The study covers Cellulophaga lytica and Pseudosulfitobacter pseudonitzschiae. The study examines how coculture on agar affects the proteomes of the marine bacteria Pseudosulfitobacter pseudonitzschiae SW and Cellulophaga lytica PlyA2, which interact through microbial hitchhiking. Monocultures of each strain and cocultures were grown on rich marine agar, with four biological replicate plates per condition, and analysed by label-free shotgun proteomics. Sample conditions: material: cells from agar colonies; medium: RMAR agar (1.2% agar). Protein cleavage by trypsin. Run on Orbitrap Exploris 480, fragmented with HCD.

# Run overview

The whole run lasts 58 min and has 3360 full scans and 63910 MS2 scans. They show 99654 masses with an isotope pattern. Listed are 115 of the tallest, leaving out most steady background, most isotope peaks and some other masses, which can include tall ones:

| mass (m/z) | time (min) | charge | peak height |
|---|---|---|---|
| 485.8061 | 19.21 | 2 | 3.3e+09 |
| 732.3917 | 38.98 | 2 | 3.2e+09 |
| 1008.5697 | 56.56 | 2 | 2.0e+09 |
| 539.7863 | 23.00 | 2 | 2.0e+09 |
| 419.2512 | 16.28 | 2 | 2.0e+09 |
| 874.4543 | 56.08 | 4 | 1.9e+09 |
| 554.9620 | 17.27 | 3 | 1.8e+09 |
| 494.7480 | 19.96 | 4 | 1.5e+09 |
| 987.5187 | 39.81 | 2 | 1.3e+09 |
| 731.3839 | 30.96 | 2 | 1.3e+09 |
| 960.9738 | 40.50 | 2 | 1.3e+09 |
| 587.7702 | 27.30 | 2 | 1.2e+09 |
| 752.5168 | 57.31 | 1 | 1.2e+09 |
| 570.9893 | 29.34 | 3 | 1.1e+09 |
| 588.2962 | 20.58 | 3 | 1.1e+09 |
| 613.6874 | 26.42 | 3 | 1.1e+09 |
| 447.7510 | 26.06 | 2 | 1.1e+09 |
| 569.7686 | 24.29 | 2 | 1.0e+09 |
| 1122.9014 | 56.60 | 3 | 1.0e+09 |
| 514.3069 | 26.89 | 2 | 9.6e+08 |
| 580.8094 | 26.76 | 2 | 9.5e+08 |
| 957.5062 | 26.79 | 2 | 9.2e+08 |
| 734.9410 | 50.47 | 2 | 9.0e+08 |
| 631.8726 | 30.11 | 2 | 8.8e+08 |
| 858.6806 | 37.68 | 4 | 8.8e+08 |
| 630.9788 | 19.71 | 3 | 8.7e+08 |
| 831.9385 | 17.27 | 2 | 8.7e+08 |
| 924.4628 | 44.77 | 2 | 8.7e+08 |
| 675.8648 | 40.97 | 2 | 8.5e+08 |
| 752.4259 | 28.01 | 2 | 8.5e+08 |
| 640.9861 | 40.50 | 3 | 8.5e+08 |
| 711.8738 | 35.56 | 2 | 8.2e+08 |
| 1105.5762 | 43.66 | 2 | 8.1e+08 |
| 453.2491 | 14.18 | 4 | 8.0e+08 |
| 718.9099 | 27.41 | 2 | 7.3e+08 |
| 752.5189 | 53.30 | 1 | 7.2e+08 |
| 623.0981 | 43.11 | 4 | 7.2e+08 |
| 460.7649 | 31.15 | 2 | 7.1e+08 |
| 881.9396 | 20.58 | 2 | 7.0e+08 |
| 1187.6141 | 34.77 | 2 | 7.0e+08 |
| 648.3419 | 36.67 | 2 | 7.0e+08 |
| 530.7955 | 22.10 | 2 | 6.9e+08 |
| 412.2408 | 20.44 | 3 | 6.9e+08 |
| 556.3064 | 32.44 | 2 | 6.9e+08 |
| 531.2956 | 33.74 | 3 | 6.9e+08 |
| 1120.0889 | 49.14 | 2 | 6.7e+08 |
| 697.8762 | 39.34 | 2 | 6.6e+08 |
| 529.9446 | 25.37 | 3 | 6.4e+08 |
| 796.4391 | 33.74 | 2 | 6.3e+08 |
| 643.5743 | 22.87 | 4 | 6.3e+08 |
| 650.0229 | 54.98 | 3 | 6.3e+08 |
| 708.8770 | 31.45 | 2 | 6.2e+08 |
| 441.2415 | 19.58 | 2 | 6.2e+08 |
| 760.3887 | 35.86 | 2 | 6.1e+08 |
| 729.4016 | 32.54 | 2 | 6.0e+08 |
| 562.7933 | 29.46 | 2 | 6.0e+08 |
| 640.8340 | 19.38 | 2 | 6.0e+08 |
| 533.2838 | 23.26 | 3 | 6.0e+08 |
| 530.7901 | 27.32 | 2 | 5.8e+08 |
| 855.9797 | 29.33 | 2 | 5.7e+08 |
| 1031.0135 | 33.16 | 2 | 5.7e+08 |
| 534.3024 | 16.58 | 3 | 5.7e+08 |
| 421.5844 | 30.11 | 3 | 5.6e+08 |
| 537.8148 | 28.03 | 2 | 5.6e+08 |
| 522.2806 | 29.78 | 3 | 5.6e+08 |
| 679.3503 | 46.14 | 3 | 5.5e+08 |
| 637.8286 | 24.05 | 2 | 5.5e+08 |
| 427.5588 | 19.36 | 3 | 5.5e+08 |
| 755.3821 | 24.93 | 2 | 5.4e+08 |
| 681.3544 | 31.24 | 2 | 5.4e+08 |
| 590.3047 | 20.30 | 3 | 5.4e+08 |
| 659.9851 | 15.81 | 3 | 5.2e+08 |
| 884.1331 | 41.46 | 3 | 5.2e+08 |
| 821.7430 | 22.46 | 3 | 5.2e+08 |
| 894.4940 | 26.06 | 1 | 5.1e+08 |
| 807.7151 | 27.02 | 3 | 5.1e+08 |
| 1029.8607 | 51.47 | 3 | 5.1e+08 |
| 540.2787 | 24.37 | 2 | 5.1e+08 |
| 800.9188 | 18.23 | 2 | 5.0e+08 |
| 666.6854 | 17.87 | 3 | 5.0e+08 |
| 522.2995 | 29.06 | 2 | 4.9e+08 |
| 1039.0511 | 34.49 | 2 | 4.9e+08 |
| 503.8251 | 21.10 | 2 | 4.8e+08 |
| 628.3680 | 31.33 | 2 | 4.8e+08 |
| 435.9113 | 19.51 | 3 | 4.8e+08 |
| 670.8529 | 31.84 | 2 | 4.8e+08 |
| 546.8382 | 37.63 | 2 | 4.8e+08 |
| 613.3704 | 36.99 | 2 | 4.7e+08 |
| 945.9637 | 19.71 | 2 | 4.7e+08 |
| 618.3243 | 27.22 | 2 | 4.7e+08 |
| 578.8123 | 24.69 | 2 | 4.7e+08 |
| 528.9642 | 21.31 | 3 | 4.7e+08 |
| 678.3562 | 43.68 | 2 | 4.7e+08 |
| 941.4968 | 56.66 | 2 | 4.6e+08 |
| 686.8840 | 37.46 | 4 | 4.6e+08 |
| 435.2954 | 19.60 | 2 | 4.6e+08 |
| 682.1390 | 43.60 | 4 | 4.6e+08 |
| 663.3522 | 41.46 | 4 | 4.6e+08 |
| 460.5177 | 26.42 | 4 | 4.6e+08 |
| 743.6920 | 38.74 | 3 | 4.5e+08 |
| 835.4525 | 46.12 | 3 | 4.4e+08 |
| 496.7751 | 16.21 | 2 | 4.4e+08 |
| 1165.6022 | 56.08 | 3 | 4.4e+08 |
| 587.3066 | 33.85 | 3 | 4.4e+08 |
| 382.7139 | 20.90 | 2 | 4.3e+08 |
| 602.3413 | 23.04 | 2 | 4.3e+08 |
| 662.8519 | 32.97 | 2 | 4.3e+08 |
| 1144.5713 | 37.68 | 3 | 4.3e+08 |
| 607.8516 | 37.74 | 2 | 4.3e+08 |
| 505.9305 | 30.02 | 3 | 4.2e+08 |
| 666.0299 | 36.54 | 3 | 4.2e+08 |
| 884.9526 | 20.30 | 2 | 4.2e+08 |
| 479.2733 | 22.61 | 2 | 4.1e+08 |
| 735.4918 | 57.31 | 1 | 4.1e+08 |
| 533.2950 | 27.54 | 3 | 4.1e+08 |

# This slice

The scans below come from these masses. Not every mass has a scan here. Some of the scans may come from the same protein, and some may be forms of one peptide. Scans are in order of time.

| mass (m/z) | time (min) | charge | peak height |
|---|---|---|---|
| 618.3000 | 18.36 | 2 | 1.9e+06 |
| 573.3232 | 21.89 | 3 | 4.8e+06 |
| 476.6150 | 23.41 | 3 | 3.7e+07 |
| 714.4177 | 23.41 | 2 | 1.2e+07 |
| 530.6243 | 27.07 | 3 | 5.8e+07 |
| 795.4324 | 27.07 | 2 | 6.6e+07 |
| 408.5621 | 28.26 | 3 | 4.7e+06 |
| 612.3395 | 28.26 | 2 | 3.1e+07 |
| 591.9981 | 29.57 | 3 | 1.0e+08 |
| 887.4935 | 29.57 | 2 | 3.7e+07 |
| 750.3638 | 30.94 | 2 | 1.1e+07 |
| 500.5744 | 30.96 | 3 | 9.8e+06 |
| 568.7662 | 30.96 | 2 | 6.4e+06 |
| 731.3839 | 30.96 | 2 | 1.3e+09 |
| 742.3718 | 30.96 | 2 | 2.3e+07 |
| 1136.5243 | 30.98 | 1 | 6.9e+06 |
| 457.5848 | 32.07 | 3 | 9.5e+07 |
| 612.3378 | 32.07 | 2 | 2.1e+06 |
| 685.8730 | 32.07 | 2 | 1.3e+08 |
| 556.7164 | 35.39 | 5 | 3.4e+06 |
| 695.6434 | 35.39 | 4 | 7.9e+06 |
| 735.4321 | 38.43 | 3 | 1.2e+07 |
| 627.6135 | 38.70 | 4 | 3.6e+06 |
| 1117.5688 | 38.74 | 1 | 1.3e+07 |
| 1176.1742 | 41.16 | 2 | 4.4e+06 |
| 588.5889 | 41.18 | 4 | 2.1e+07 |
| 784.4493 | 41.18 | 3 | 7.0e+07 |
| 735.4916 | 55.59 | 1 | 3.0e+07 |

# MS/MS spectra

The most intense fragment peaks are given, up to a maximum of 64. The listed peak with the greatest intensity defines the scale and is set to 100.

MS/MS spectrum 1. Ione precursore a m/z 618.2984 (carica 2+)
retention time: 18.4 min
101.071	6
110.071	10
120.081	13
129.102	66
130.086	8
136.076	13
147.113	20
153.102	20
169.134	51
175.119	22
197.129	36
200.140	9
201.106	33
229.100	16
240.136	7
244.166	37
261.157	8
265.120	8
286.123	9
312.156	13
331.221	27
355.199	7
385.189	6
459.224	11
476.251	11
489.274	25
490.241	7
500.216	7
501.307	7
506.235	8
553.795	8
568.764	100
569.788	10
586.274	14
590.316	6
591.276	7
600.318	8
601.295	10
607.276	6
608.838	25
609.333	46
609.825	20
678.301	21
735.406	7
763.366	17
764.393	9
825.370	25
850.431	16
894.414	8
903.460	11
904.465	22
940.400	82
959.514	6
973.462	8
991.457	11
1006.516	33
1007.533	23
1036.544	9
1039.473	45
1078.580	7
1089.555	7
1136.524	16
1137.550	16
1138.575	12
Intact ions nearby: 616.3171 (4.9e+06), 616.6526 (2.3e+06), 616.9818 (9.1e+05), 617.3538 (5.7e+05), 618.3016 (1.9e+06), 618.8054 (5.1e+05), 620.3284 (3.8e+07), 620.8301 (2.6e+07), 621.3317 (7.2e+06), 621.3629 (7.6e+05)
Best hit: VPVDFSDQSNK - 0.99
Fragment assignments: y10^2 at 568.764, y8 at 940.400, y1-H2O at 129.102, a2 at 169.134, y9 at 1039.473, b2 at 197.129, y7 at 825.370, y6 at 678.301, y1 at 147.113, y10 at 1136.524, imm. F at 120.081, internal-PVD at 312.156, y4-NH3 at 459.224, y4 at 476.251, y2 at 261.157, y1-NH3 at 130.086, y5 at 591.276, imm. Q at 101.071

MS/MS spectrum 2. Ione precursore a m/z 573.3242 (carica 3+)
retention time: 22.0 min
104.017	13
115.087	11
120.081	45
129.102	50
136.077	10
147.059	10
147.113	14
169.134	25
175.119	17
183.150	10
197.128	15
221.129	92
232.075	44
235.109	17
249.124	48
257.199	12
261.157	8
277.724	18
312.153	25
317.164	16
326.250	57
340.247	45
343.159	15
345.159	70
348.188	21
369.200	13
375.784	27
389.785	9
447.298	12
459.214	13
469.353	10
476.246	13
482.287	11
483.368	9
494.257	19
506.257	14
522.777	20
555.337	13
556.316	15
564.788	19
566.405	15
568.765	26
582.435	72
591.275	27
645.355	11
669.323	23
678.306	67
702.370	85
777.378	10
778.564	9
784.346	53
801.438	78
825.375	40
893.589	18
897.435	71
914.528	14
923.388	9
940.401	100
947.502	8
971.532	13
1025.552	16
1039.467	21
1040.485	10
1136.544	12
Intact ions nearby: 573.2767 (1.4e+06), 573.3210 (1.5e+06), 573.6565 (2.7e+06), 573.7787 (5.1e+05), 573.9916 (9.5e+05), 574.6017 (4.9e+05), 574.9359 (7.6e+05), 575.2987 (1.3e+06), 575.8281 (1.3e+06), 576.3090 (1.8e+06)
Compared with scan 1, this peptide measures about 482.37 Da heavier. Shared peaks include scan 1's y2, y4, y5, y6, y7, y8, y9 and y10^2.
Best hit: KKIIVPVDFSDQSNK - 0.99
Fragment assignments: y8 at 940.401, b5 at 582.435, y6 at 678.306, b2^2 at 129.102, imm. F at 120.081, b6^2 at 340.247, y7 at 825.375, y5 at 591.275, y10^2 at 568.765, internal-PVD at 312.153, y3 at 348.188, y9 at 1039.467, b8 at 893.589, y1 at 147.113, b10-H2O^2 at 555.337, y4 at 476.246, b2 at 257.199, b8^2 at 447.298, b7 at 778.564, b7^2 at 389.785, b4 at 483.368, y2 at 261.157

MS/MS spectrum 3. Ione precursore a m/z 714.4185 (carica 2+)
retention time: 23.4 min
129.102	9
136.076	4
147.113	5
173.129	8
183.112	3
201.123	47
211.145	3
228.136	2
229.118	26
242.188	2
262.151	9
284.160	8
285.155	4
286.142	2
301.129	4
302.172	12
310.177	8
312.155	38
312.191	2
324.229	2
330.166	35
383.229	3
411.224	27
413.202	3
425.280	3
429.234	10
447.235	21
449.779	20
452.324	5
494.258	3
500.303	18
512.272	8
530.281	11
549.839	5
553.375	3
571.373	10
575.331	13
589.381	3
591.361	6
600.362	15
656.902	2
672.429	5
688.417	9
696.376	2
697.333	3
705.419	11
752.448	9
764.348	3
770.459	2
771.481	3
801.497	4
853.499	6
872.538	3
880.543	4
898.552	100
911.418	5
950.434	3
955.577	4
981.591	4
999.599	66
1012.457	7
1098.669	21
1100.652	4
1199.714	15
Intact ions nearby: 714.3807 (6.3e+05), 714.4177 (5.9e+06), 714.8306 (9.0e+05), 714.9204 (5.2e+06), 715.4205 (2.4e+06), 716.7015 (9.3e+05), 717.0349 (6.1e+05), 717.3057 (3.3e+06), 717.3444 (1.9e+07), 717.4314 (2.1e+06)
Best hit: DLTVTPIIKHYK - 0.99
Fragment assignments: y7 at 898.552, y8 at 999.599, a2 at 201.123, b3-H2O at 312.155, b3 at 330.166, b4-H2O at 411.224, b2 at 229.118, y3 at 447.235, y9 at 1098.669, y7^2 at 449.779, y8^2 at 500.303, y10^2 at 600.362, y10 at 1199.714, y4 at 575.331, a3 at 302.172, b5 at 530.281, b4 at 429.234, y5 at 688.417, y1-H2O at 129.102, internal-PIIKHY at 752.448, y2 at 310.177, b5-H2O at 512.272, b8 at 853.499, y10-H2O^2 at 591.361, y1 at 147.113, internal-PIIK at 452.324, y9^2 at 549.839, b10-H2O at 1100.652, imm. Y at 136.076, b9 at 981.591, internal-HY at 301.129, y6 at 801.497, internal-PI at 211.145, internal-PIIKH at 589.381, internal-TPI at 312.191, y11^2 at 656.902, internal-IK at 242.188, internal-PII at 324.229

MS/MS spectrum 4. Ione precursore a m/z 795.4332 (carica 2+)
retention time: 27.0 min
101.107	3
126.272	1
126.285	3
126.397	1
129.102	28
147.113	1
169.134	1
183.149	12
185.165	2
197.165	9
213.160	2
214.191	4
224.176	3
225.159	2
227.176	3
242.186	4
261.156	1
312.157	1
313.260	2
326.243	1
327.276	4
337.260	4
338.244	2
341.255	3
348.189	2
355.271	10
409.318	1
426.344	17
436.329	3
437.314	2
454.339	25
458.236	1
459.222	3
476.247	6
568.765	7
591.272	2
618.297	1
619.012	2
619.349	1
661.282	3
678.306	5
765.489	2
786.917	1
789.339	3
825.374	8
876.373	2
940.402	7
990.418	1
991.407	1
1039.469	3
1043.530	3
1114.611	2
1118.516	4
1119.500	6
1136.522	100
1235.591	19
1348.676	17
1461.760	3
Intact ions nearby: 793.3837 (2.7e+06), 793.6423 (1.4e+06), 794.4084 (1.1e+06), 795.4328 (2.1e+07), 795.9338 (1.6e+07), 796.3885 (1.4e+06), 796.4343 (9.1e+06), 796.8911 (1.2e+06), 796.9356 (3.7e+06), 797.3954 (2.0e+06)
Compared with scan 2, the neutral mass is about 128.10 Da lighter. The peaks in common include scan 2's y3, y4, y5, y6, y7, y8, y9 and y10^2. Shifted by that mass: that scan's b4 to 355.271 (b3 here), b5 to 454.339 (b4 here), b8 to 765.489 (b7 here).
Best hit: KIIVPVDFSDQSNK - 0.99
Fragment assignments: y10 at 1136.522, y1-H2O at 129.102, b4 at 454.339, y11 at 1235.591, y12 at 1348.676, a4 at 426.344, b3 at 355.271, y7 at 825.374, y10^2 at 568.765, y8 at 940.402, y4 at 476.247, y10-NH3 at 1119.500, y6 at 678.306, a2 at 214.191, b2 at 242.186, y10-H2O at 1118.516, a3 at 327.276, b3-H2O at 337.260, y9 at 1039.469, y6-NH3 at 661.282, y13 at 1461.760, a1 at 101.107, y4-NH3 at 459.222, internal-II at 227.176, b4-H2O at 436.329, b2-H2O at 224.176, y5 at 591.272, b4-NH3 at 437.314, b3-NH3 at 338.244, b10 at 1114.611, b2-NH3 at 225.159, y3 at 348.189, internal-IV-CO at 185.165, b7 at 765.489, internal-IV at 213.160, y2 at 261.156, y1 at 147.113, internal-IIV at 326.243, y11^2 at 618.297, internal-PVD at 312.157, prec-NH3^2 at 786.917, y4-H2O at 458.236

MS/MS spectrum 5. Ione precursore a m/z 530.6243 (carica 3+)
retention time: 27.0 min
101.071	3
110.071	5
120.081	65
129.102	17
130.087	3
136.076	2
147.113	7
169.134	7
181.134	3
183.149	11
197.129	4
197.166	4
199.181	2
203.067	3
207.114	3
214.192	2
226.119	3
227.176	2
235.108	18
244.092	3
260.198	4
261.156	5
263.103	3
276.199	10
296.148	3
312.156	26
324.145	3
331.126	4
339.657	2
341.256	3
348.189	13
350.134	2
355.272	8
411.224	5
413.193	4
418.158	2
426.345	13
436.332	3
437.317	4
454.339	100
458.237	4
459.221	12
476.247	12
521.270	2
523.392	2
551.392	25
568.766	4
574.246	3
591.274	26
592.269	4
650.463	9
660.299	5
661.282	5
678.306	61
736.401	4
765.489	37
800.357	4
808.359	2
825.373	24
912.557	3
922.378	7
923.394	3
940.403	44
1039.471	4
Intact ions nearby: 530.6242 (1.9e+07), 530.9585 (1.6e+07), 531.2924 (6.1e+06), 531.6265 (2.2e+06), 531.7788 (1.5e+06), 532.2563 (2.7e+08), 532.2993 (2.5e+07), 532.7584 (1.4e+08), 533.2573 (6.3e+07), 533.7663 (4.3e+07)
The same neutral mass as scan 4, at another charge and at about the same time. The peaks in common include scan 4's y3, y4, y5, y6, y7, y8, y9 and y10^2.
Best hit: KIIVPVDFSDQSNK - 0.99
Fragment assignments: b4 at 454.339, imm. F at 120.081, y6 at 678.306, y8 at 940.403, b7 at 765.489, internal-PVD at 312.156, y5 at 591.274, b5 at 551.392, y7 at 825.373, internal-FS at 235.108, y1-H2O at 129.102, a4 at 426.345, y3 at 348.189, y4-NH3 at 459.221, y4 at 476.247, b5^2 at 276.199, b6 at 650.463, b3 at 355.272, y1 at 147.113, b3-H2O^2 at 169.134, y2 at 261.156, y6-NH3 at 661.282, y6-H2O at 660.299, internal-VPVD at 411.224, internal-VP at 197.129, y7^2 at 413.193, y10^2 at 568.766, b4-NH3 at 437.317, y9 at 1039.471, y4-H2O at 458.237, internal-SDQ at 331.126, y1-NH3 at 130.087, internal-FS-CO at 207.114, y5-NH3 at 574.246, internal-DQ at 244.092, internal-DF at 263.103, b8 at 912.557, imm. Q at 101.071, b4-H2O at 436.332, internal-SD at 203.067, a2 at 214.192, internal-DFS at 350.134, internal-SDQS at 418.158, internal-II-CO at 199.181, y6^2 at 339.657, internal-II at 227.176

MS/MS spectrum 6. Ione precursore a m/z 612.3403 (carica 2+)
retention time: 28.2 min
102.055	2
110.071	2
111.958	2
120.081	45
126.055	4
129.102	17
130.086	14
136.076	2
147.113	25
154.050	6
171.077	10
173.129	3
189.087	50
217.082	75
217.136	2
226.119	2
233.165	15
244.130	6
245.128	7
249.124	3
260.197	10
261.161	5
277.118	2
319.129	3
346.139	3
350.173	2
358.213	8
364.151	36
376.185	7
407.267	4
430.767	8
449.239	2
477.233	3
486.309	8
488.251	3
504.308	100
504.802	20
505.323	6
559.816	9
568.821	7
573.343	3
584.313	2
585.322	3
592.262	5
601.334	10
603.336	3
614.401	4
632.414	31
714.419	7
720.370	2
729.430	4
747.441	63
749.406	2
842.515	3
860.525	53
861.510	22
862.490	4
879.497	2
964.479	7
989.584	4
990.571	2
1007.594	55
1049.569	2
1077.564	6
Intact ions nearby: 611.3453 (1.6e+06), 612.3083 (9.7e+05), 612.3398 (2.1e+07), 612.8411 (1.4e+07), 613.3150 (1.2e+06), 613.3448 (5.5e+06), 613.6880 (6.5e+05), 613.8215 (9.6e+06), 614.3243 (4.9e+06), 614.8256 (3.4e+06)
Best hit: SEFLDKPFLK - 0.99
Fragment assignments: b2 at 217.082, y6 at 747.441, y8 at 1007.594, y7 at 860.525, a2 at 189.087, imm. F at 120.081, b3 at 364.151, y5 at 632.414, y1 at 147.113, y1-H2O at 129.102, internal-FL-CO at 233.165, y1-NH3 at 130.086, y2 at 260.197, y9-H2O^2 at 559.816, y4-H2O at 486.309, internal-PFL at 358.213, y7^2 at 430.767, internal-FLD at 376.185, b8 at 964.479, internal-PF at 245.128, y9^2 at 568.821, b9 at 1077.564, internal-DK at 244.130, internal-FL at 261.161, b5 at 592.262, y3 at 407.267, y8-H2O at 989.584, y6-H2O at 729.430, internal-DKPF at 488.251, y7-H2O at 842.515, b4 at 477.233, internal-EF-CO at 249.124, prec-H2O^2 at 603.336, b3-H2O at 346.139, a4 at 449.239, a9 at 1049.569, y8-NH3 at 990.571, internal-EF at 277.118, internal-PF-CO at 217.136, imm. E at 102.055

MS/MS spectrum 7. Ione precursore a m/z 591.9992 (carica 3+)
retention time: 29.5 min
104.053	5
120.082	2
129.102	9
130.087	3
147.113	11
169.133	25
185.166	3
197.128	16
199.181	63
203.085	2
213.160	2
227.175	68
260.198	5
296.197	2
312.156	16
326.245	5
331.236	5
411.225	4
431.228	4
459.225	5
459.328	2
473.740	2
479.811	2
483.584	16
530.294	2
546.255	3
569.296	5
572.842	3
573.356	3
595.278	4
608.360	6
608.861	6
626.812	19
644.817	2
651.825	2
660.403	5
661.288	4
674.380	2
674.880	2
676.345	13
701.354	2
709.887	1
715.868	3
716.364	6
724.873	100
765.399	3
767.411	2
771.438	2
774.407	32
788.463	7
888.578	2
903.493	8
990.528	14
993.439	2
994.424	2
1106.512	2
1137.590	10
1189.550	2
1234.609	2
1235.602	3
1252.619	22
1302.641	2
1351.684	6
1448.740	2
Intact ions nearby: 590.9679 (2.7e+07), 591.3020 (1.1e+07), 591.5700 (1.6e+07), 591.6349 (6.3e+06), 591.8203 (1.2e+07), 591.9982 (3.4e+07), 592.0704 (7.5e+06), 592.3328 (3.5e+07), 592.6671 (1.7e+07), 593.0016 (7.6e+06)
Best hit: IIVPVDFSDQSNKALK - 0.99
Fragment assignments: y13^2 at 724.873, b2 at 227.175, a2 at 199.181, y14^2 at 774.407, internal-VP-CO at 169.133, y11 at 1252.619, y11^2 at 626.812, internal-PVD at 312.156, internal-VP at 197.128, y13^3 at 483.584, y9 at 990.528, y12^2 at 676.345, y1 at 147.113, y10 at 1137.590, y1-H2O at 129.102, y8 at 903.493, y7 at 788.463, y13-NH3^2 at 716.364, y12 at 1351.684, y6 at 660.403, y3 at 331.236, y2 at 260.198, y10^2 at 569.296, b3 at 326.245, internal-PVDF at 459.225, internal-VPVD at 411.225, y1-NH3 at 130.087, y13-H2O^2 at 715.868, internal-PVDFS at 546.255, internal-IV-CO at 185.166, y14-H2O^2 at 765.399, y11-NH3 at 1235.602, y4 at 459.328, y7-NH3 at 771.438, internal-IV at 213.160, y13 at 1448.740, imm. F at 120.082, y11-H2O at 1234.609, internal-VPV at 296.197

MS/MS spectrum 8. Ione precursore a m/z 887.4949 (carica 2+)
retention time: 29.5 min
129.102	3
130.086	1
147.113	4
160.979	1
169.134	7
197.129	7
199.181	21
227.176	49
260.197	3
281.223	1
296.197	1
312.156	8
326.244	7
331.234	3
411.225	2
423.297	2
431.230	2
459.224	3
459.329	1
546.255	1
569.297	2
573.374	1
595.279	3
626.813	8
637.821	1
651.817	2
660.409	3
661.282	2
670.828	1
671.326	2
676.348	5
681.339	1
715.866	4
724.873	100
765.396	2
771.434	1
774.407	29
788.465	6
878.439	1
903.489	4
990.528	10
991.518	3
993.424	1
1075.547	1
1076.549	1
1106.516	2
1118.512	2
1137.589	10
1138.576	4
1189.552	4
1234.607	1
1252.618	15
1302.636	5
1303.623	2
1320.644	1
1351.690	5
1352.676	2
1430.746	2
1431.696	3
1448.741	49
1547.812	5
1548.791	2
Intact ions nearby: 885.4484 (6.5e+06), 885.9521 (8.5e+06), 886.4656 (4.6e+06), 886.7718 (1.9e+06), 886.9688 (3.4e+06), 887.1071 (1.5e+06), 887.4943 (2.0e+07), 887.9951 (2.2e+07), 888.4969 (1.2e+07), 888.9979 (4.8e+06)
The same neutral mass as scan 7, at another charge and at about the same time. Shared peaks include that scan's y10^2, y11, y11^2, y12, y12^2, y13, y13^2 and y14^2.
Best hit: IIVPVDFSDQSNKALK - 0.99
Fragment assignments: y13^2 at 724.873, y13 at 1448.741, b2 at 227.176, y14^2 at 774.407, a2 at 199.181, y11 at 1252.618, y9 at 990.528, y10 at 1137.589, internal-PVD at 312.156, y11^2 at 626.813, internal-VP-CO at 169.134, b3 at 326.244, internal-VP at 197.129, y7 at 788.465, y12 at 1351.690, y14 at 1547.812, y12^2 at 676.348, y13-H2O^2 at 715.866, y8 at 903.489, y1 at 147.113, y3 at 331.234, internal-PVDF at 459.224, y6 at 660.409, y1-H2O at 129.102, y2 at 260.197, internal-PVDFSD at 661.282, y10^2 at 569.297, y14-H2O^2 at 765.396, b4 at 423.297, internal-VPVD at 411.225, y7-NH3 at 771.434, internal-VPV at 296.197, y4 at 459.329, y5 at 573.374, y1-NH3 at 130.086, internal-PVDFS at 546.255, y11-H2O at 1234.607

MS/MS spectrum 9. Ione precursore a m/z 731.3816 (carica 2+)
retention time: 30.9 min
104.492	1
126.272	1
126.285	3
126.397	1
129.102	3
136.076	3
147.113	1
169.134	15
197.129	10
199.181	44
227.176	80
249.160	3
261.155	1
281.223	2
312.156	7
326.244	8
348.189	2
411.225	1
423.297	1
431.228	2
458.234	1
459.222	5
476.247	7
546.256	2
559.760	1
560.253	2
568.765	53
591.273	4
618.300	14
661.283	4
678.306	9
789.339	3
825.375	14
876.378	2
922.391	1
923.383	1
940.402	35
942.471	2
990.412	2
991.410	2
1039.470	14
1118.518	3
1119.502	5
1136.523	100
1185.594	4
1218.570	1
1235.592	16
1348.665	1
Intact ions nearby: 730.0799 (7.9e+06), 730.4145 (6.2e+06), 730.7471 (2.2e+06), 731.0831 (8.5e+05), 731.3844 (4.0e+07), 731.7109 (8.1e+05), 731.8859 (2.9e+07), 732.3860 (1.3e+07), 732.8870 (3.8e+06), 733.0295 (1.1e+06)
Compared with scan 5, the neutral mass is about 128.10 Da lighter. Recurring here: scan 5's y3, y4, y5, y6, y7, y8, y9 and y10^2. Shifted by that mass: that scan's b3 to 227.176 (b2 here), b4 to 326.244 (b3 here), b5 to 423.297 (b4 here).
Best hit: IIVPVDFSDQSNK - 0.99
Fragment assignments: y10 at 1136.523, b2 at 227.176, y10^2 at 568.765, a2 at 199.181, y8 at 940.402, y11 at 1235.592, internal-VP-CO at 169.134, y11^2 at 618.300, y9 at 1039.470, y7 at 825.375, internal-VP at 197.129, y6 at 678.306, b3 at 326.244, internal-PVD at 312.156, y4 at 476.247, y10-NH3 at 1119.502, y4-NH3 at 459.222, y6-NH3 at 661.283, y5 at 591.273, y10-H2O at 1118.518, y1-H2O at 129.102, y3 at 348.189, internal-PVDFS at 546.256, y10-NH3^2 at 560.253, y12 at 1348.665, y1 at 147.113, y10-H2O^2 at 559.760, y2 at 261.155, y4-H2O at 458.234, internal-VPVD at 411.225, y8-NH3 at 923.383, y8-H2O at 922.391, y11-NH3 at 1218.570, b4 at 423.297

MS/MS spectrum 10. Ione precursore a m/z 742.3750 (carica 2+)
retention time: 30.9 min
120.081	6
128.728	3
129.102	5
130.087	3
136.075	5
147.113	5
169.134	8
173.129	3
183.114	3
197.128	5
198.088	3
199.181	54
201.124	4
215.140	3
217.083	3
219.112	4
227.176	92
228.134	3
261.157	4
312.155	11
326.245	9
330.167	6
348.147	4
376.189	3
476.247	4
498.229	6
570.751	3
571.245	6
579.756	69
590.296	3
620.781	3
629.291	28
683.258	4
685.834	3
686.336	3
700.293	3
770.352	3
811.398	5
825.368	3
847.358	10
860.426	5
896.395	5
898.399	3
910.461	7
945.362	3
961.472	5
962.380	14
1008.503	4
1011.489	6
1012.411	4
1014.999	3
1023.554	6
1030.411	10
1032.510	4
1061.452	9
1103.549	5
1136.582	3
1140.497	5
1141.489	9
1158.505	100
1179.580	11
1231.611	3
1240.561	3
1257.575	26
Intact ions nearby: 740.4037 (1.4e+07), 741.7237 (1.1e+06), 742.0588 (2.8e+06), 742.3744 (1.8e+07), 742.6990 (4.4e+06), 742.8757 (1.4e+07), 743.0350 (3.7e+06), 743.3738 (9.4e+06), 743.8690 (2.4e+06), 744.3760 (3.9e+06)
Relative to scan 9, this peptide measures about 21.99 Da heavier. Shared peaks include scan 9's b2, b3, y1, y2 and y4. Moved by the same mass: that scan's y6 to 700.293, y7 to 847.358, y8 to 962.380, y9 to 1061.452, y10 to 1158.505.
Best hit: IIVPVDFSDQSNK with a sodium ion in place of a proton (+21.982 Da); the site is not settled - 0.90
Fragment assignments: y10 at 1158.505, b2 at 227.176, y10^2 at 579.756, a2 at 199.181, y11^2 at 629.291, y11 at 1257.575, y8 at 962.380, internal-PVD at 312.155, y7 at 847.358, y10-NH3 at 1141.489, y9 at 1061.452, b3 at 326.245, internal-VP-CO at 169.134, imm. F at 120.081, y10-NH3^2 at 571.245, internal-VP at 197.128, y1-H2O at 129.102, y10-H2O at 1140.497, y1 at 147.113, b9 at 1008.503, y6-NH3 at 683.258, y2 at 261.157, y4 at 476.247, y11-NH3^2 at 620.781, y12^2+i at 686.336, y6 at 700.293, y8-NH3 at 945.362, y12^2 at 685.834, y10-H2O^2 at 570.751, y1-NH3 at 130.087

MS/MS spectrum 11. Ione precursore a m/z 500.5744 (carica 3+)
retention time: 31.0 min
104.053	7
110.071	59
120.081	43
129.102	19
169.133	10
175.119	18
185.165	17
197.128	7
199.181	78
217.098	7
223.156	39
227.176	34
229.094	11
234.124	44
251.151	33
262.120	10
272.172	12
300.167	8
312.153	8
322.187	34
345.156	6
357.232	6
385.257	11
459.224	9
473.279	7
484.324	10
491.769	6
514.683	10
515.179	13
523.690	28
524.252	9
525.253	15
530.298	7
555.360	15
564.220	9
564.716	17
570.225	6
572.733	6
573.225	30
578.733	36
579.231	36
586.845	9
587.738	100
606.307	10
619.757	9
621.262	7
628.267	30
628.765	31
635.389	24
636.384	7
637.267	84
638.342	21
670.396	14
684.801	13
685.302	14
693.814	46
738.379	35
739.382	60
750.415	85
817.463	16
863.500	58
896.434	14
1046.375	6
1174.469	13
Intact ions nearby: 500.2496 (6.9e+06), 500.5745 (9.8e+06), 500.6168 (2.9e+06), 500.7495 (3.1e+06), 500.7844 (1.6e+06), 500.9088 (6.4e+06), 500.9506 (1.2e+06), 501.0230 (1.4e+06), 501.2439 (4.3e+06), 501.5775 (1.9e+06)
Best hit: unknown

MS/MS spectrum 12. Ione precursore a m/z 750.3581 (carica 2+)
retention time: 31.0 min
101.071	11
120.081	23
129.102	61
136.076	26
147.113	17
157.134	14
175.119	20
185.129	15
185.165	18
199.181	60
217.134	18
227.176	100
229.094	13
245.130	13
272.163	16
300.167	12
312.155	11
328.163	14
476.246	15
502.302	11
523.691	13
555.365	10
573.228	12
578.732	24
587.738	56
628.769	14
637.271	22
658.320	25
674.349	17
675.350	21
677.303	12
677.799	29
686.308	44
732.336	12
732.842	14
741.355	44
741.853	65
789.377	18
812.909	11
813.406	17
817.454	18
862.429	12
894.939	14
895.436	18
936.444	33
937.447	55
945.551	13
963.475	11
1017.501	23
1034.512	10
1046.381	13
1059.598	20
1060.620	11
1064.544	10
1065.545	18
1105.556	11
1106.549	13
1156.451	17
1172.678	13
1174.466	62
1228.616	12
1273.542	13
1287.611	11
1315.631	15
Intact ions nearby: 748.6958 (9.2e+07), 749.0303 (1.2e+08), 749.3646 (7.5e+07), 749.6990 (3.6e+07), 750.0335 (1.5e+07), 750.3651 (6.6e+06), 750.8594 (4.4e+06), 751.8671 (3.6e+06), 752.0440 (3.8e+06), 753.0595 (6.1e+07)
Best hit: IIVPVDFSDQSNK and a calcium ion in place of two protons (+37.947 Da), position not fixed by the fragments - 0.40
Fragment assignments: b2 at 227.176, prec-H2O^2+i at 741.853, y10 at 1174.466, y1-H2O at 129.102, a2 at 199.181, y10^2 at 587.738, prec-H2O^2 at 741.355, y10-H2O^2 at 578.732, imm. F at 120.081, y11^2 at 637.271, y10-H2O at 1156.451, y1 at 147.113, y4 at 476.246, y11 at 1273.542, imm. Q at 101.071

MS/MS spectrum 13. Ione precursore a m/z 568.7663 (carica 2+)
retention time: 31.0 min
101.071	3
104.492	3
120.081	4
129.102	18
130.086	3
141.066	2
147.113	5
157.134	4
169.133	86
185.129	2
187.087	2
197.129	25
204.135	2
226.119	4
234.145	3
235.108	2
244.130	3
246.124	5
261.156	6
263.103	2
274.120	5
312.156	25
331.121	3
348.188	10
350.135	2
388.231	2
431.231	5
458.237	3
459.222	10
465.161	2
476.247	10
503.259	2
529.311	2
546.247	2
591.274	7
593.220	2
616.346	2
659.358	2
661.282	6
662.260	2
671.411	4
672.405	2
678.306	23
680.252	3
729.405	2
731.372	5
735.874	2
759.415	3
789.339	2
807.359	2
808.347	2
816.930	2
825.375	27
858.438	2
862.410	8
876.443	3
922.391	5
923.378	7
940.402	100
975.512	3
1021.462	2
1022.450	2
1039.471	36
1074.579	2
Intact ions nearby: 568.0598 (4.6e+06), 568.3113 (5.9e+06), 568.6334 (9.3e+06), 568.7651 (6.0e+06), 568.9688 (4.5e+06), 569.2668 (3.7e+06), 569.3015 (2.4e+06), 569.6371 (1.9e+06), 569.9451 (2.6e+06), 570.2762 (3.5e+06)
Against scan 1, this peptide measures about 99.06 Da lighter. The peaks in common include scan 1's y1, y2, y4, y5, y6, y7, y8 and y9.
Best hit: PVDFSDQSNK - 0.99
Fragment assignments: y8 at 940.402, a2 at 169.133, y9 at 1039.471, y7 at 825.375, b2 at 197.129, b3 at 312.156, y6 at 678.306, y1-H2O at 129.102, y4 at 476.247, b4 at 459.222, y3 at 348.188, y5 at 591.274, y8-NH3 at 923.378, b6 at 661.282, y2 at 261.156, y8-H2O at 922.391, y1 at 147.113, a4 at 431.231, imm. F at 120.081, y2-NH3 at 244.130, y4-H2O at 458.237, imm. Q at 101.071, y1-NH3 at 130.086, internal-FS at 235.108, y9-NH3 at 1022.450, internal-DFSD at 465.161, y9-H2O at 1021.462, internal-DFS at 350.135, internal-DF at 263.103, b7 at 789.339, y7-H2O at 807.359, y7-NH3 at 808.347

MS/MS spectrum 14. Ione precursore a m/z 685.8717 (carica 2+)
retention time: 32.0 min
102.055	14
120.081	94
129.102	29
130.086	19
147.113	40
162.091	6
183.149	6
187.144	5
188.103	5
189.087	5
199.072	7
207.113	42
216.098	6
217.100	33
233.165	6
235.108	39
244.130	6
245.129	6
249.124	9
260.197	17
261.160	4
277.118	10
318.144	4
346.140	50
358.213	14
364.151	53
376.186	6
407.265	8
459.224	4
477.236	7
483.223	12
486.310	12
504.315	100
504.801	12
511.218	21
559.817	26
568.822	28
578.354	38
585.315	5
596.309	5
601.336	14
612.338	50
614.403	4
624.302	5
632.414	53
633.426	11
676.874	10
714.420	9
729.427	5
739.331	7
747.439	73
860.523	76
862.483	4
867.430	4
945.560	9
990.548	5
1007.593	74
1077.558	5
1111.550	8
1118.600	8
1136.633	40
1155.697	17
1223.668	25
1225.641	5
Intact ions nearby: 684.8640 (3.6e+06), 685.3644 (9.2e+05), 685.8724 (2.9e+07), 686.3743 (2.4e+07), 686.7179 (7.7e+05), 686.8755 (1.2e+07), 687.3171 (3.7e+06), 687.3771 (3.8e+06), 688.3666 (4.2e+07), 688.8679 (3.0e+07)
Relative to scan 6, this peptide measures about 147.06 Da heavier. Shared peaks include that scan's y1, y2, y3, y5, y6, y7, y8 and y9^2. Shifted by that mass: that scan's b2 to 364.151 (b3 here), b3 to 511.218 (b4 here), b4 to 624.302 (b5 here), b5 to 739.331 (b6 here), b8 to 1111.550 (b9 here).
Best hit: FSEFLDKPFLK - 0.99
Fragment assignments: y4 at 504.315, imm. F at 120.081, y7 at 860.523, y8 at 1007.593, y6 at 747.439, y5 at 632.414, b3 at 364.151, y10^2 at 612.338, b3-H2O at 346.140, a2 at 207.113, y1 at 147.113, y9 at 1136.633, b2 at 235.108, b2-H2O at 217.100, y1-H2O at 129.102, y9^2 at 568.822, y9-H2O^2 at 559.817, y10 at 1223.668, b4 at 511.218, y1-NH3 at 130.086, y2 at 260.197, imm. E at 102.055, internal-PFL at 358.213, a4 at 483.223, y4-H2O at 486.310, internal-EF at 277.118, internal-EF-CO at 249.124, y3 at 407.265, b9 at 1111.550, internal-SEFL at 477.236, b6 at 739.331, internal-PF at 245.129, internal-FLD at 376.186, internal-DK at 244.130, internal-FL-CO at 233.165, y6-H2O at 729.427, b5 at 624.302, a5 at 596.309, internal-FL at 261.160, b7 at 867.430

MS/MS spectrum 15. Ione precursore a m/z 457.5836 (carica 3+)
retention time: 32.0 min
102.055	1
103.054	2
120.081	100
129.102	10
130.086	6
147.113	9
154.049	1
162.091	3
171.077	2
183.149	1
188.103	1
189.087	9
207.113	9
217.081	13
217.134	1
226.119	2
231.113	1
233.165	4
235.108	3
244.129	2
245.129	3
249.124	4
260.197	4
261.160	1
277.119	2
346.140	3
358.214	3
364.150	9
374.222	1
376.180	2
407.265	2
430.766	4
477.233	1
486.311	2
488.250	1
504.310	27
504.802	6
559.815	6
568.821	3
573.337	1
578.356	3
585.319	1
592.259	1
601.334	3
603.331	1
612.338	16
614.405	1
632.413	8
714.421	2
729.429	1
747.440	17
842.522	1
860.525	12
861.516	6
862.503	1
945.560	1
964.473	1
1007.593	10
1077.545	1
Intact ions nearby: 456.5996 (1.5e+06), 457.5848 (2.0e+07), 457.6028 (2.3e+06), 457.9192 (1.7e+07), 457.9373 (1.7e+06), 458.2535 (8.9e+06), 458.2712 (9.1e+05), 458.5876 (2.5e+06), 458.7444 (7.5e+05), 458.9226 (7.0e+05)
The same neutral mass as scan 14, at another charge and at about the same time. The peaks in common include scan 14's y2, y3, y5, y6, y7, y8, y9^2 and y10^2.
Best hit: FSEFLDKPFLK - 0.99
Fragment assignments: imm. F at 120.081, y6 at 747.440, y10^2 at 612.338, internal-SE at 217.081, y7 at 860.525, y1-H2O at 129.102, y8 at 1007.593, y1 at 147.113, a2 at 207.113, b3 at 364.150, internal-SE-CO at 189.087, y5 at 632.413, y9-H2O^2 at 559.815, y1-NH3 at 130.086, y7^2 at 430.766, internal-EF-CO at 249.124, y2 at 260.197, internal-FL-CO at 233.165, y9^2 at 568.821, b2 at 235.108, b3-H2O at 346.140, internal-PF at 245.129, internal-PFL at 358.214, y4-H2O at 486.311, internal-DK at 244.129, internal-EF at 277.119, y3 at 407.265, y10-H2O^2 at 603.331, internal-FL at 261.160, imm. E at 102.055, b8 at 964.473, y6-H2O at 729.429, y6^2 at 374.222, internal-DKPF at 488.250, internal-SEFL at 477.233, internal-PF-CO at 217.134

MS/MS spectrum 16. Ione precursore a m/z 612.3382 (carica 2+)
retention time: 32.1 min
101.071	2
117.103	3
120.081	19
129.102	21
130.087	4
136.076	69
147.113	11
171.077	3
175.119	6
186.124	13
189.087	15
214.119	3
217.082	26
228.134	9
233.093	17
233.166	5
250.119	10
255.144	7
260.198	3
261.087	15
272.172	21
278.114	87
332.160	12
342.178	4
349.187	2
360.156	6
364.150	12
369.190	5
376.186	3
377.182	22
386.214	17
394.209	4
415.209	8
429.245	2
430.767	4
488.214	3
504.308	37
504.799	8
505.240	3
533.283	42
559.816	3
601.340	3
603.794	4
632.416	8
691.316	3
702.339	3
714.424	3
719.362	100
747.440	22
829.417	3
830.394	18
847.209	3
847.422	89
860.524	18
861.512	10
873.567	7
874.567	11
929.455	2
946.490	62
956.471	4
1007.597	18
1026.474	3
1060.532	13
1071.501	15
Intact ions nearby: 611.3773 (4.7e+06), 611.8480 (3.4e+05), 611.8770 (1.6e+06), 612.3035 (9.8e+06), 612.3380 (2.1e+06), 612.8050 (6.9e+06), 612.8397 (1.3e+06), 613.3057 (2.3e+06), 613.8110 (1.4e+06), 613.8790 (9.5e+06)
Same precursor as scan 6, but 4 min later. The peaks in common include scan 6's b3, y1, y2, y5, y6, y7, y7^2 and y8.
Best hit: SEFLDKPFLK - 0.99
Fragment assignments: b2 at 217.082, y6 at 747.440, y1-H2O at 129.102, imm. F at 120.081, y8 at 1007.597, y7 at 860.524, a2 at 189.087, b9-NH3 at 1060.532, b3 at 364.150, y1 at 147.113, y5 at 632.416, y1-NH3 at 130.087, y7^2 at 430.767, internal-FLD at 376.186, y2 at 260.198, y9-H2O^2 at 559.816, b6-H2O at 702.339

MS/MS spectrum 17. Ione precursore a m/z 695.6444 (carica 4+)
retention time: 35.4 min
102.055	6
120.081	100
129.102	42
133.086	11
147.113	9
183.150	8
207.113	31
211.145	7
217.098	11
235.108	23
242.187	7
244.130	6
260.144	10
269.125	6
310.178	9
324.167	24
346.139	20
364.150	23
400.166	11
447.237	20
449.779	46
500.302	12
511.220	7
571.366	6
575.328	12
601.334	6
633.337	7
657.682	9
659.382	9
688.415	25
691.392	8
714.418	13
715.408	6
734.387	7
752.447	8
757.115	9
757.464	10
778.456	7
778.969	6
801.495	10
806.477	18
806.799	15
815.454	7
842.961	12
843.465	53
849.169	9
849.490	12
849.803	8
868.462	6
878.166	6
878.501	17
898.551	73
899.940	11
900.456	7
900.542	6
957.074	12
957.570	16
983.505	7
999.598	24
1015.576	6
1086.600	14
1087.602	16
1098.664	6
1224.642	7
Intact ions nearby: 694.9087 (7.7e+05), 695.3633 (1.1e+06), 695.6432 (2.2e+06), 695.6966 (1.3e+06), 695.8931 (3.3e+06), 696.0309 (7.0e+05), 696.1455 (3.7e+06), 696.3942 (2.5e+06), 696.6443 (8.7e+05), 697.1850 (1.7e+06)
Compared with scan 3, the neutral mass is about 1351.73 Da heavier. Shared peaks include that scan's y4, y5, y6, y7, y7^2, y8, y8^2 and y9.
Best hit: FSEFLDKPFLKDLTVTPIIKHYK - 0.99
Fragment assignments: imm. F at 120.081, y7 at 898.551, y7^2 at 449.779, y1-H2O at 129.102, a2 at 207.113, y5 at 688.415, y8 at 999.598, b2 at 235.108, b3 at 364.150, y3 at 447.237, b3-H2O at 346.139, b22^3 at 878.501, y16^2+i at 957.570, y12^2 at 714.418, y16^2 at 957.074, y4 at 575.328, y8^2 at 500.302, b2-H2O at 217.098, y6 at 801.495, y1 at 147.113, y21^3 at 849.169, y19^3 at 757.115, y2 at 310.178, prec-NH3^4 at 691.392, internal-PIIKHY at 752.447, internal-PI-CO at 183.150, b12^2 at 734.387, b4 at 511.220, b10 at 1224.642, internal-PI at 211.145, internal-LK at 242.187, y13^2 at 778.456, internal-PFLKD at 601.334, y9 at 1098.664, y22^3 at 878.166, imm. E at 102.055, internal-DK at 244.130

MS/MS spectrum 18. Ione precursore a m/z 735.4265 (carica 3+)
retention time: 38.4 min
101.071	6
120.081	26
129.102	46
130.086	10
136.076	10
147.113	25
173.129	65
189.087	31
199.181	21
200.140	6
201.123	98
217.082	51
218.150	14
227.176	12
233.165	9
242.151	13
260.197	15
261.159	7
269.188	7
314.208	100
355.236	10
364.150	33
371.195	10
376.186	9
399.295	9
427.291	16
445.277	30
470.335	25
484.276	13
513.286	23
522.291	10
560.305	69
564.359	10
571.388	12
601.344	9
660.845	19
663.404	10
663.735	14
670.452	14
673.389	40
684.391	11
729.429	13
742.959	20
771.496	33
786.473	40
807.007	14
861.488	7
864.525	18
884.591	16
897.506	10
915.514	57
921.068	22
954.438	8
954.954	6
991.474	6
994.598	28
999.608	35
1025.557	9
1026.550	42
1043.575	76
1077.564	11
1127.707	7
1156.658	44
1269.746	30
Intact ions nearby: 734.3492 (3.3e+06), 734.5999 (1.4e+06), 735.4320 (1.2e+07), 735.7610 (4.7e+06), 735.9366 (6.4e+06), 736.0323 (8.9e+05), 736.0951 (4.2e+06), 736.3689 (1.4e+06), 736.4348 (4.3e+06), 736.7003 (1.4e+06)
Against scan 6, this peptide measures about 980.59 Da heavier. Recurring here: that scan's b2, b3, b9, y1 and y2. Shifted by that mass, divided by the ion's charge: that scan's y7^2 to 921.068 (y16^2 here).
Best hit: SEFLDKPFLKDLTVTPIIK - 0.99
Fragment assignments: internal-LTV at 314.208, b2 at 217.082, y1-H2O at 129.102, y9 at 999.608, b3 at 364.150, y7 at 771.496, a2 at 189.087, y17^2 at 994.598, imm. F at 120.081, y4 at 470.335, y1 at 147.113, y16^2 at 921.068, y13^2 at 742.959, b11^2 at 660.845, y15^2 at 864.525, y8 at 884.591, y2 at 260.197, y14^2 at 807.007, y17^3+i at 663.735, y6 at 670.452, prec-H2O^3 at 729.429, y5 at 571.388, b9 at 1077.564, y1-NH3 at 130.086, y17^3 at 663.404, y10^2 at 564.359, internal-FLD at 376.186, y10 at 1127.707

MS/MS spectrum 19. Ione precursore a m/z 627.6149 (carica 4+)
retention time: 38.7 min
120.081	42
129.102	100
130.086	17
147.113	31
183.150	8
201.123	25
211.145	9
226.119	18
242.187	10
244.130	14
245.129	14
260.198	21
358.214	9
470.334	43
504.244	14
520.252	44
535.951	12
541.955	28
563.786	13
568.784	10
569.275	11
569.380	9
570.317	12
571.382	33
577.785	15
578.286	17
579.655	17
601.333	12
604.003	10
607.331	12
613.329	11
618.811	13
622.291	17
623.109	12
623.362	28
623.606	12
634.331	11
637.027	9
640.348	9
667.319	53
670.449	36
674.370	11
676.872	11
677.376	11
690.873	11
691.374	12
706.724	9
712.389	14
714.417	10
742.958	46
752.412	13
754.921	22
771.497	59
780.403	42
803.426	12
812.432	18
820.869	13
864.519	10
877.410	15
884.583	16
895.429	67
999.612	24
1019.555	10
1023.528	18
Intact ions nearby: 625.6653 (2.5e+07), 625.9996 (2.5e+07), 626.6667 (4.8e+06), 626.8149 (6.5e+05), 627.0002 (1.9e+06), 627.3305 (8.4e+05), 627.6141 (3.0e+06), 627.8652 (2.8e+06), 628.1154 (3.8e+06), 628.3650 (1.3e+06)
Relative to scan 18, this peptide measures about 303.17 Da heavier. Shared peaks include that scan's y4, y5, y6, y7, y8, y9, y13^2 and y15^2. Shifted by that mass, divided by the ion's charge: that scan's b2 to 520.252 (b4 here), b3 to 667.319 (b5 here), b11^2 to 812.432 (b13^2 here).
Best hit: RFSEFLDKPFLKDLTVTPIIK - 0.99
Fragment assignments: y1-H2O at 129.102, b7 at 895.429, y7 at 771.497, b5 at 667.319, y13^2 at 742.958, b4 at 520.252, y4 at 470.334, imm. F at 120.081, b6 at 780.403, y6 at 670.449, y5 at 571.382, y1 at 147.113, b13^3 at 541.955, prec-NH3^4 at 623.362, internal-TV at 201.123, y9 at 999.612, b12^2 at 754.921, y2 at 260.198, b8 at 1023.528, b13^2 at 812.432, y1-NH3 at 130.086, b14^3 at 579.655, y8 at 884.583, internal-DK at 244.130, b18^3 at 712.389, internal-PF at 245.129, a6 at 752.412, b13-H2O^2 at 803.426, b11^2+i at 691.374, prec-H2O^4 at 623.109, internal-PFLKD at 601.333, b15^3 at 613.329, b11^2 at 690.873, b10^2 at 634.331, y15^2 at 864.519, internal-PFLKDL at 714.417, y2-H2O at 242.187, b17^2 at 1019.555, internal-PI at 211.145, internal-PFL at 358.214, internal-PI-CO at 183.150

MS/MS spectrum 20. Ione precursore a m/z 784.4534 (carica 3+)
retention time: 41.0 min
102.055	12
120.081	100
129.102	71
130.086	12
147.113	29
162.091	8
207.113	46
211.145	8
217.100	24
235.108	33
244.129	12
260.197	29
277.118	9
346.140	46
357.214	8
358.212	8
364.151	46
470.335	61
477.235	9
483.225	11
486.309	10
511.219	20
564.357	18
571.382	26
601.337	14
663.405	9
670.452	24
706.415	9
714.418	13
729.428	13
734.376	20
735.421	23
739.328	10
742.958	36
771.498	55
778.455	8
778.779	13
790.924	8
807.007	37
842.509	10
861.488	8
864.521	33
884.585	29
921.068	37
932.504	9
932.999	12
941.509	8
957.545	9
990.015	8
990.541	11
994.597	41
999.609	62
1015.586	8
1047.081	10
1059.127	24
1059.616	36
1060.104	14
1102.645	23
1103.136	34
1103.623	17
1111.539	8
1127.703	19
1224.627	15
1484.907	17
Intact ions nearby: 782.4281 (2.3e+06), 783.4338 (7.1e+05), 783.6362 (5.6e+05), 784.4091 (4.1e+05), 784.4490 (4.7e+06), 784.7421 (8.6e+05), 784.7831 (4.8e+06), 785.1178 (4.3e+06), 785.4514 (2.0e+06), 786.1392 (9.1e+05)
Relative to scan 18, the neutral mass is about 147.08 Da heavier. The peaks in common include that scan's y10, y10^2, y13^2, y14^2, y15^2, y16^2, y17^2 and y17^3. Shifted by that mass, divided by the ion's charge: that scan's b3 to 511.219 (b4 here), b9 to 1224.627 (b10 here), b11^2 to 734.376 (b12^2 here).
Best hit: FSEFLDKPFLKDLTVTPIIK - 0.90
Fragment assignments: imm. F at 120.081, y1-H2O at 129.102, y9 at 999.609, y4 at 470.335, y7 at 771.498, b3 at 364.151, a2 at 207.113, b3-H2O at 346.140, y17^2 at 994.597, y14^2 at 807.007, y16^2 at 921.068, y13^2 at 742.958, b2 at 235.108, y15^2 at 864.521, y1 at 147.113, y2 at 260.197, y8 at 884.585, y5 at 571.382, b2-H2O at 217.100, y18^2 at 1059.127, y6 at 670.452, y19^3 at 735.421, y19^2 at 1102.645, b12^2 at 734.376, b4 at 511.219, y10 at 1127.703, y10^2 at 564.357, y13 at 1484.907, b10 at 1224.627, internal-PFLKD at 601.337, internal-PFLKDL at 714.418, prec-NH3^3 at 778.779, y1-NH3 at 130.086, imm. E at 102.055, b16-NH3^2 at 932.999, internal-DK at 244.129, a4 at 483.225, internal-KPFL at 486.309, b6 at 739.328, internal-SEFL at 477.235, y18^3 at 706.415, internal-EF at 277.118, b16-H2O^2 at 932.504, y17^3 at 663.405, b16^2 at 941.509, internal-PI at 211.145, internal-LDK at 357.214, b13^2 at 790.924, b9 at 1111.539, internal-PFL at 358.212

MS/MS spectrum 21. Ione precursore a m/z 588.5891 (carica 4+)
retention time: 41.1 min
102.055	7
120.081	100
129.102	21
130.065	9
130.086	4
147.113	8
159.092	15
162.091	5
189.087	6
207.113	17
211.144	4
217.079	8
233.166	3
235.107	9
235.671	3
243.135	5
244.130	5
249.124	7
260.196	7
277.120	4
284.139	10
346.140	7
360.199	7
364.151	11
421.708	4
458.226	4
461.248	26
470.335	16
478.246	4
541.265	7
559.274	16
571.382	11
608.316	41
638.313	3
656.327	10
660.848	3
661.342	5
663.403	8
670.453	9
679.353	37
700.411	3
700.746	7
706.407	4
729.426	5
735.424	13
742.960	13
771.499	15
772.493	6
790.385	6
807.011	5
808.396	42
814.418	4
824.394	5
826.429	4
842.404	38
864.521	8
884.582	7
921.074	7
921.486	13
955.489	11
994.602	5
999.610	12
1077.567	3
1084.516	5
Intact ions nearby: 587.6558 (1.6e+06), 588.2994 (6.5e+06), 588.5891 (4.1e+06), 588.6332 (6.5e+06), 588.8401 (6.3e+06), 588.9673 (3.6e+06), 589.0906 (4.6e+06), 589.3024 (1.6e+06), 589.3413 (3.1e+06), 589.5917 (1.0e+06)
The same neutral mass as scan 20, at another charge and at about the same time. Shared peaks include that scan's y13^2, y14^2, y15^2, y16^2, y17^2, y17^3, y18^3 and y19^3.
Best hit: FSEFLDKPFLKDLTVTPIIK - 0.99
Fragment assignments: imm. F at 120.081, y1-H2O at 129.102, a2 at 207.113, y4 at 470.335, y7 at 771.499, y13^2 at 742.960, y19^3 at 735.424, y9 at 999.610, b3 at 364.151, y5 at 571.382, b2 at 235.107, y6 at 670.453, y17^3 at 663.403, y15^2 at 864.521, y1 at 147.113, imm. E at 102.055, y2 at 260.196, y16^2 at 921.074, y8 at 884.582, b3-H2O at 346.140, internal-EF-CO at 249.124, y14^2 at 807.011, y17^2 at 994.602, y18^3 at 706.407, internal-PI at 211.144, internal-EF at 277.120, y1-NH3 at 130.086, y4^2 at 235.671
Probable co-eluting peptide: KDDVTPWLEAFTNAR, 3+, precursor 588.30. Ions: b2 at 244.130, y3 at 360.199, b4 at 458.226, y4 at 461.248, b5 at 559.274, y5 at 608.316, b6 at 656.327, y6 at 679.353, y7 at 808.396, b7 at 842.404, y8 at 921.486, b8 at 955.489

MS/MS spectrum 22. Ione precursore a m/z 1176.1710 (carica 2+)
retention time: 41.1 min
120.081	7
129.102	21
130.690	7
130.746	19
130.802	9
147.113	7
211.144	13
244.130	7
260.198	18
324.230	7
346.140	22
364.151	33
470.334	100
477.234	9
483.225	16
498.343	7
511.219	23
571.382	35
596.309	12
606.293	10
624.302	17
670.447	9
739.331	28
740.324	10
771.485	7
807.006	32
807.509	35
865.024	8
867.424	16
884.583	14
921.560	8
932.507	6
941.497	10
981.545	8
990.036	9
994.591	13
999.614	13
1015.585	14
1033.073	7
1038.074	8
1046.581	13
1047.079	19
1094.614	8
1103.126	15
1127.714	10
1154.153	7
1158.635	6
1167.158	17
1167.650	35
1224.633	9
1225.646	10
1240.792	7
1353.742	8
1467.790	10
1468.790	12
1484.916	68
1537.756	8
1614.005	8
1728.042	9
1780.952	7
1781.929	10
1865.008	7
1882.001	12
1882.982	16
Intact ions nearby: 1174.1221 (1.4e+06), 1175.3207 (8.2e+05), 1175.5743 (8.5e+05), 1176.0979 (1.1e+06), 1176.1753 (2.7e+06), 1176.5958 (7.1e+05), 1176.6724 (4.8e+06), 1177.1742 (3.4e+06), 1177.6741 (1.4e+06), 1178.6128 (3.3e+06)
The same neutral mass as scan 21, in a different charge state and at about the same time. Shared peaks include that scan's y2, y4, y5, y6, y8, y9, y14^2 and y17^2.
Best hit: FSEFLDKPFLKDLTVTPIIK - 0.99
Fragment assignments: y4 at 470.334, y13 at 1484.916, y14^2+i at 807.509, prec-NH3^2 at 1167.650, y5 at 571.382, b3 at 364.151, y14^2 at 807.006, b6 at 739.331, b4 at 511.219, b3-H2O at 346.140, y1-H2O at 129.102, b18^2+i at 1047.079, y2 at 260.198, prec-H2O^2 at 1167.158, b5 at 624.302, a4 at 483.225, b7 at 867.424, b19^2 at 1103.126, y8 at 884.583, b18^2 at 1046.581, internal-PI at 211.144, y17^2 at 994.591, y9 at 999.614, a5 at 596.309, b16 at 1882.001, b5-H2O at 606.293, b10+i at 1225.646, y10 at 1127.714, b16^2 at 941.497, b10 at 1224.633, b17^2 at 990.036, internal-SEFL at 477.234, y15 at 1728.042, y6 at 670.447, b18-NH3^2 at 1038.074, b19-NH3^2 at 1094.614, internal-PII at 324.230, internal-DK at 244.130, b15 at 1780.952, y1 at 147.113, imm. F at 120.081, y11 at 1240.792, b16-H2O^2 at 932.507

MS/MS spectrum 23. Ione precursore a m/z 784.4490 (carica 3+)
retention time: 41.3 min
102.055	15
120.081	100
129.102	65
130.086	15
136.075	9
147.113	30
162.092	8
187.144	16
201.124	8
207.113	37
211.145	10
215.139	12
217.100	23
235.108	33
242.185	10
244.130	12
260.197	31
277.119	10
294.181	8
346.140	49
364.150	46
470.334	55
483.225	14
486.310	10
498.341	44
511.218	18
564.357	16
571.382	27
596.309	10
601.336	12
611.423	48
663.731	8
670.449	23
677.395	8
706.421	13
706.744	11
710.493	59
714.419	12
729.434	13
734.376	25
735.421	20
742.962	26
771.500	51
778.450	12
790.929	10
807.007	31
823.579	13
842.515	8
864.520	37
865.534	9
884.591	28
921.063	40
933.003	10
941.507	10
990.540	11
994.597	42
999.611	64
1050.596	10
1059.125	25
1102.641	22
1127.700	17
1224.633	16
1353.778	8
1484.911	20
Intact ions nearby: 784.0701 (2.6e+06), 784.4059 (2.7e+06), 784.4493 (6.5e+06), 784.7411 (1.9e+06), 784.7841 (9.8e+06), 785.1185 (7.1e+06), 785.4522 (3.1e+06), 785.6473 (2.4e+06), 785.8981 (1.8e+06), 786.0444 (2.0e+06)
Same neutral mass as scan 21, at another charge and at about the same time. Shared peaks include scan 21's y8, y9, y13^2, y14^2, y15^2, y16^2, y17^2 and y19^3.
Best hit: FSEFLDKPFLKDLTVTPIIK - 0.99
Fragment assignments: imm. F at 120.081, y1-H2O at 129.102, y9 at 999.611, y4 at 470.334, y7 at 771.500, b3-H2O at 346.140, b3 at 364.150, y17^2 at 994.597, y16^2 at 921.063, y15^2 at 864.520, a2 at 207.113, b2 at 235.108, y14^2 at 807.007, y2 at 260.197, y1 at 147.113, y8 at 884.591, y5 at 571.382, y13^2 at 742.962, y18^2 at 1059.125, b12^2 at 734.376, b2-H2O at 217.100, y6 at 670.449, y19^2 at 1102.641, y13 at 1484.911, y19^3 at 735.421, b4 at 511.218, y10 at 1127.700, y3^2 at 187.144, y10^2 at 564.357, b10 at 1224.633, y1-NH3 at 130.086, imm. E at 102.055, a4 at 483.225, internal-PFLKD at 601.336, internal-DK at 244.130, internal-LT at 215.139, prec-H2O^3 at 778.450, internal-PFLKDL at 714.419, internal-PI at 211.145, b16^2 at 941.507, internal-EF at 277.119, b13^2 at 790.929, internal-KPFL at 486.310, y2-H2O at 242.185, y18-NH3^2 at 1050.596, internal-TV at 201.124

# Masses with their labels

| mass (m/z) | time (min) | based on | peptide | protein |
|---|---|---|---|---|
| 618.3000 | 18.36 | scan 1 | VPVDFSDQSNK | UspA domain-containing protein (F0RFQ8) |
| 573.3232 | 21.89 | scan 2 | KKIIVPVDFSDQSNK | UspA domain-containing protein (F0RFQ8) |
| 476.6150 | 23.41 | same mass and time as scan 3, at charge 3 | DLTVTPIIKHYK | UspA domain-containing protein (F0RFQ8) |
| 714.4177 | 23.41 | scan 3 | DLTVTPIIKHYK | UspA domain-containing protein (F0RFQ8) |
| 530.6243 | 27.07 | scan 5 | KIIVPVDFSDQSNK | UspA domain-containing protein (F0RFQ8) |
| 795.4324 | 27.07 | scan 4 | KIIVPVDFSDQSNK | UspA domain-containing protein (F0RFQ8) |
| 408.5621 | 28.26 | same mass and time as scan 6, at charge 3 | SEFLDKPFLK | UspA domain-containing protein (F0RFQ8) |
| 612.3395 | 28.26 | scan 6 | SEFLDKPFLK | UspA domain-containing protein (F0RFQ8) |
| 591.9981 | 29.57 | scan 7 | IIVPVDFSDQSNKALK | UspA domain-containing protein (F0RFQ8) |
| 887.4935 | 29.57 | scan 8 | IIVPVDFSDQSNKALK | UspA domain-containing protein (F0RFQ8) |
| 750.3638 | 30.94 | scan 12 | IIVPVDFSDQSNK plus a calcium ion in place of two protons (+37.947 Da), site not determined (only a guess) | UspA domain-containing protein (F0RFQ8), if the peptide is right |
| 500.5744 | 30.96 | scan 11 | unknown | - |
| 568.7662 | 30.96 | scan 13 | PVDFSDQSNK | UspA domain-containing protein (F0RFQ8) |
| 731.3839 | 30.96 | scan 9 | IIVPVDFSDQSNK | UspA domain-containing protein (F0RFQ8) |
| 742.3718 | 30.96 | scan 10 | IIVPVDFSDQSNK plus a sodium ion in place of a proton (+21.982 Da), site not determined | UspA domain-containing protein (F0RFQ8) |
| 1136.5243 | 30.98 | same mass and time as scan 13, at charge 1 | PVDFSDQSNK | UspA domain-containing protein (F0RFQ8) |
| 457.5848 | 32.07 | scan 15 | FSEFLDKPFLK | UspA domain-containing protein (F0RFQ8) |
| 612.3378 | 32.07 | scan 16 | SEFLDKPFLK | UspA domain-containing protein (F0RFQ8) |
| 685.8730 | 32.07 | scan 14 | FSEFLDKPFLK | UspA domain-containing protein (F0RFQ8) |
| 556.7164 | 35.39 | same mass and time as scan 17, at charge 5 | FSEFLDKPFLKDLTVTPIIKHYK | UspA domain-containing protein (F0RFQ8) |
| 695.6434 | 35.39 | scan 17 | FSEFLDKPFLKDLTVTPIIKHYK | UspA domain-containing protein (F0RFQ8) |
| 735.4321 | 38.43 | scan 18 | SEFLDKPFLKDLTVTPIIK | UspA domain-containing protein (F0RFQ8) |
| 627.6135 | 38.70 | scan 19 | RFSEFLDKPFLKDLTVTPIIK | UspA domain-containing protein (F0RFQ8) |
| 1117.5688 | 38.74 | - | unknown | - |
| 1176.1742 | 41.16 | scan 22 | FSEFLDKPFLKDLTVTPIIK | UspA domain-containing protein (F0RFQ8) |
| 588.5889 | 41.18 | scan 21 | FSEFLDKPFLKDLTVTPIIK | UspA domain-containing protein (F0RFQ8) |
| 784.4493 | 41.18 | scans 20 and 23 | FSEFLDKPFLKDLTVTPIIK | UspA domain-containing protein (F0RFQ8) |
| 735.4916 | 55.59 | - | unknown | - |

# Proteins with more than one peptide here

- Scans 1, 2, 3, 4, 5, 6, 7, 8, 9, 10, 13, 14, 15, 16, 17, 18, 19, 20, 21, 22 and 23: 13 peptides of UspA domain-containing protein (Celly_2212, F0RFQ8). These scans cover residues 2-19 and 65-88 of its 272 residues. Scan 12 may belong here too.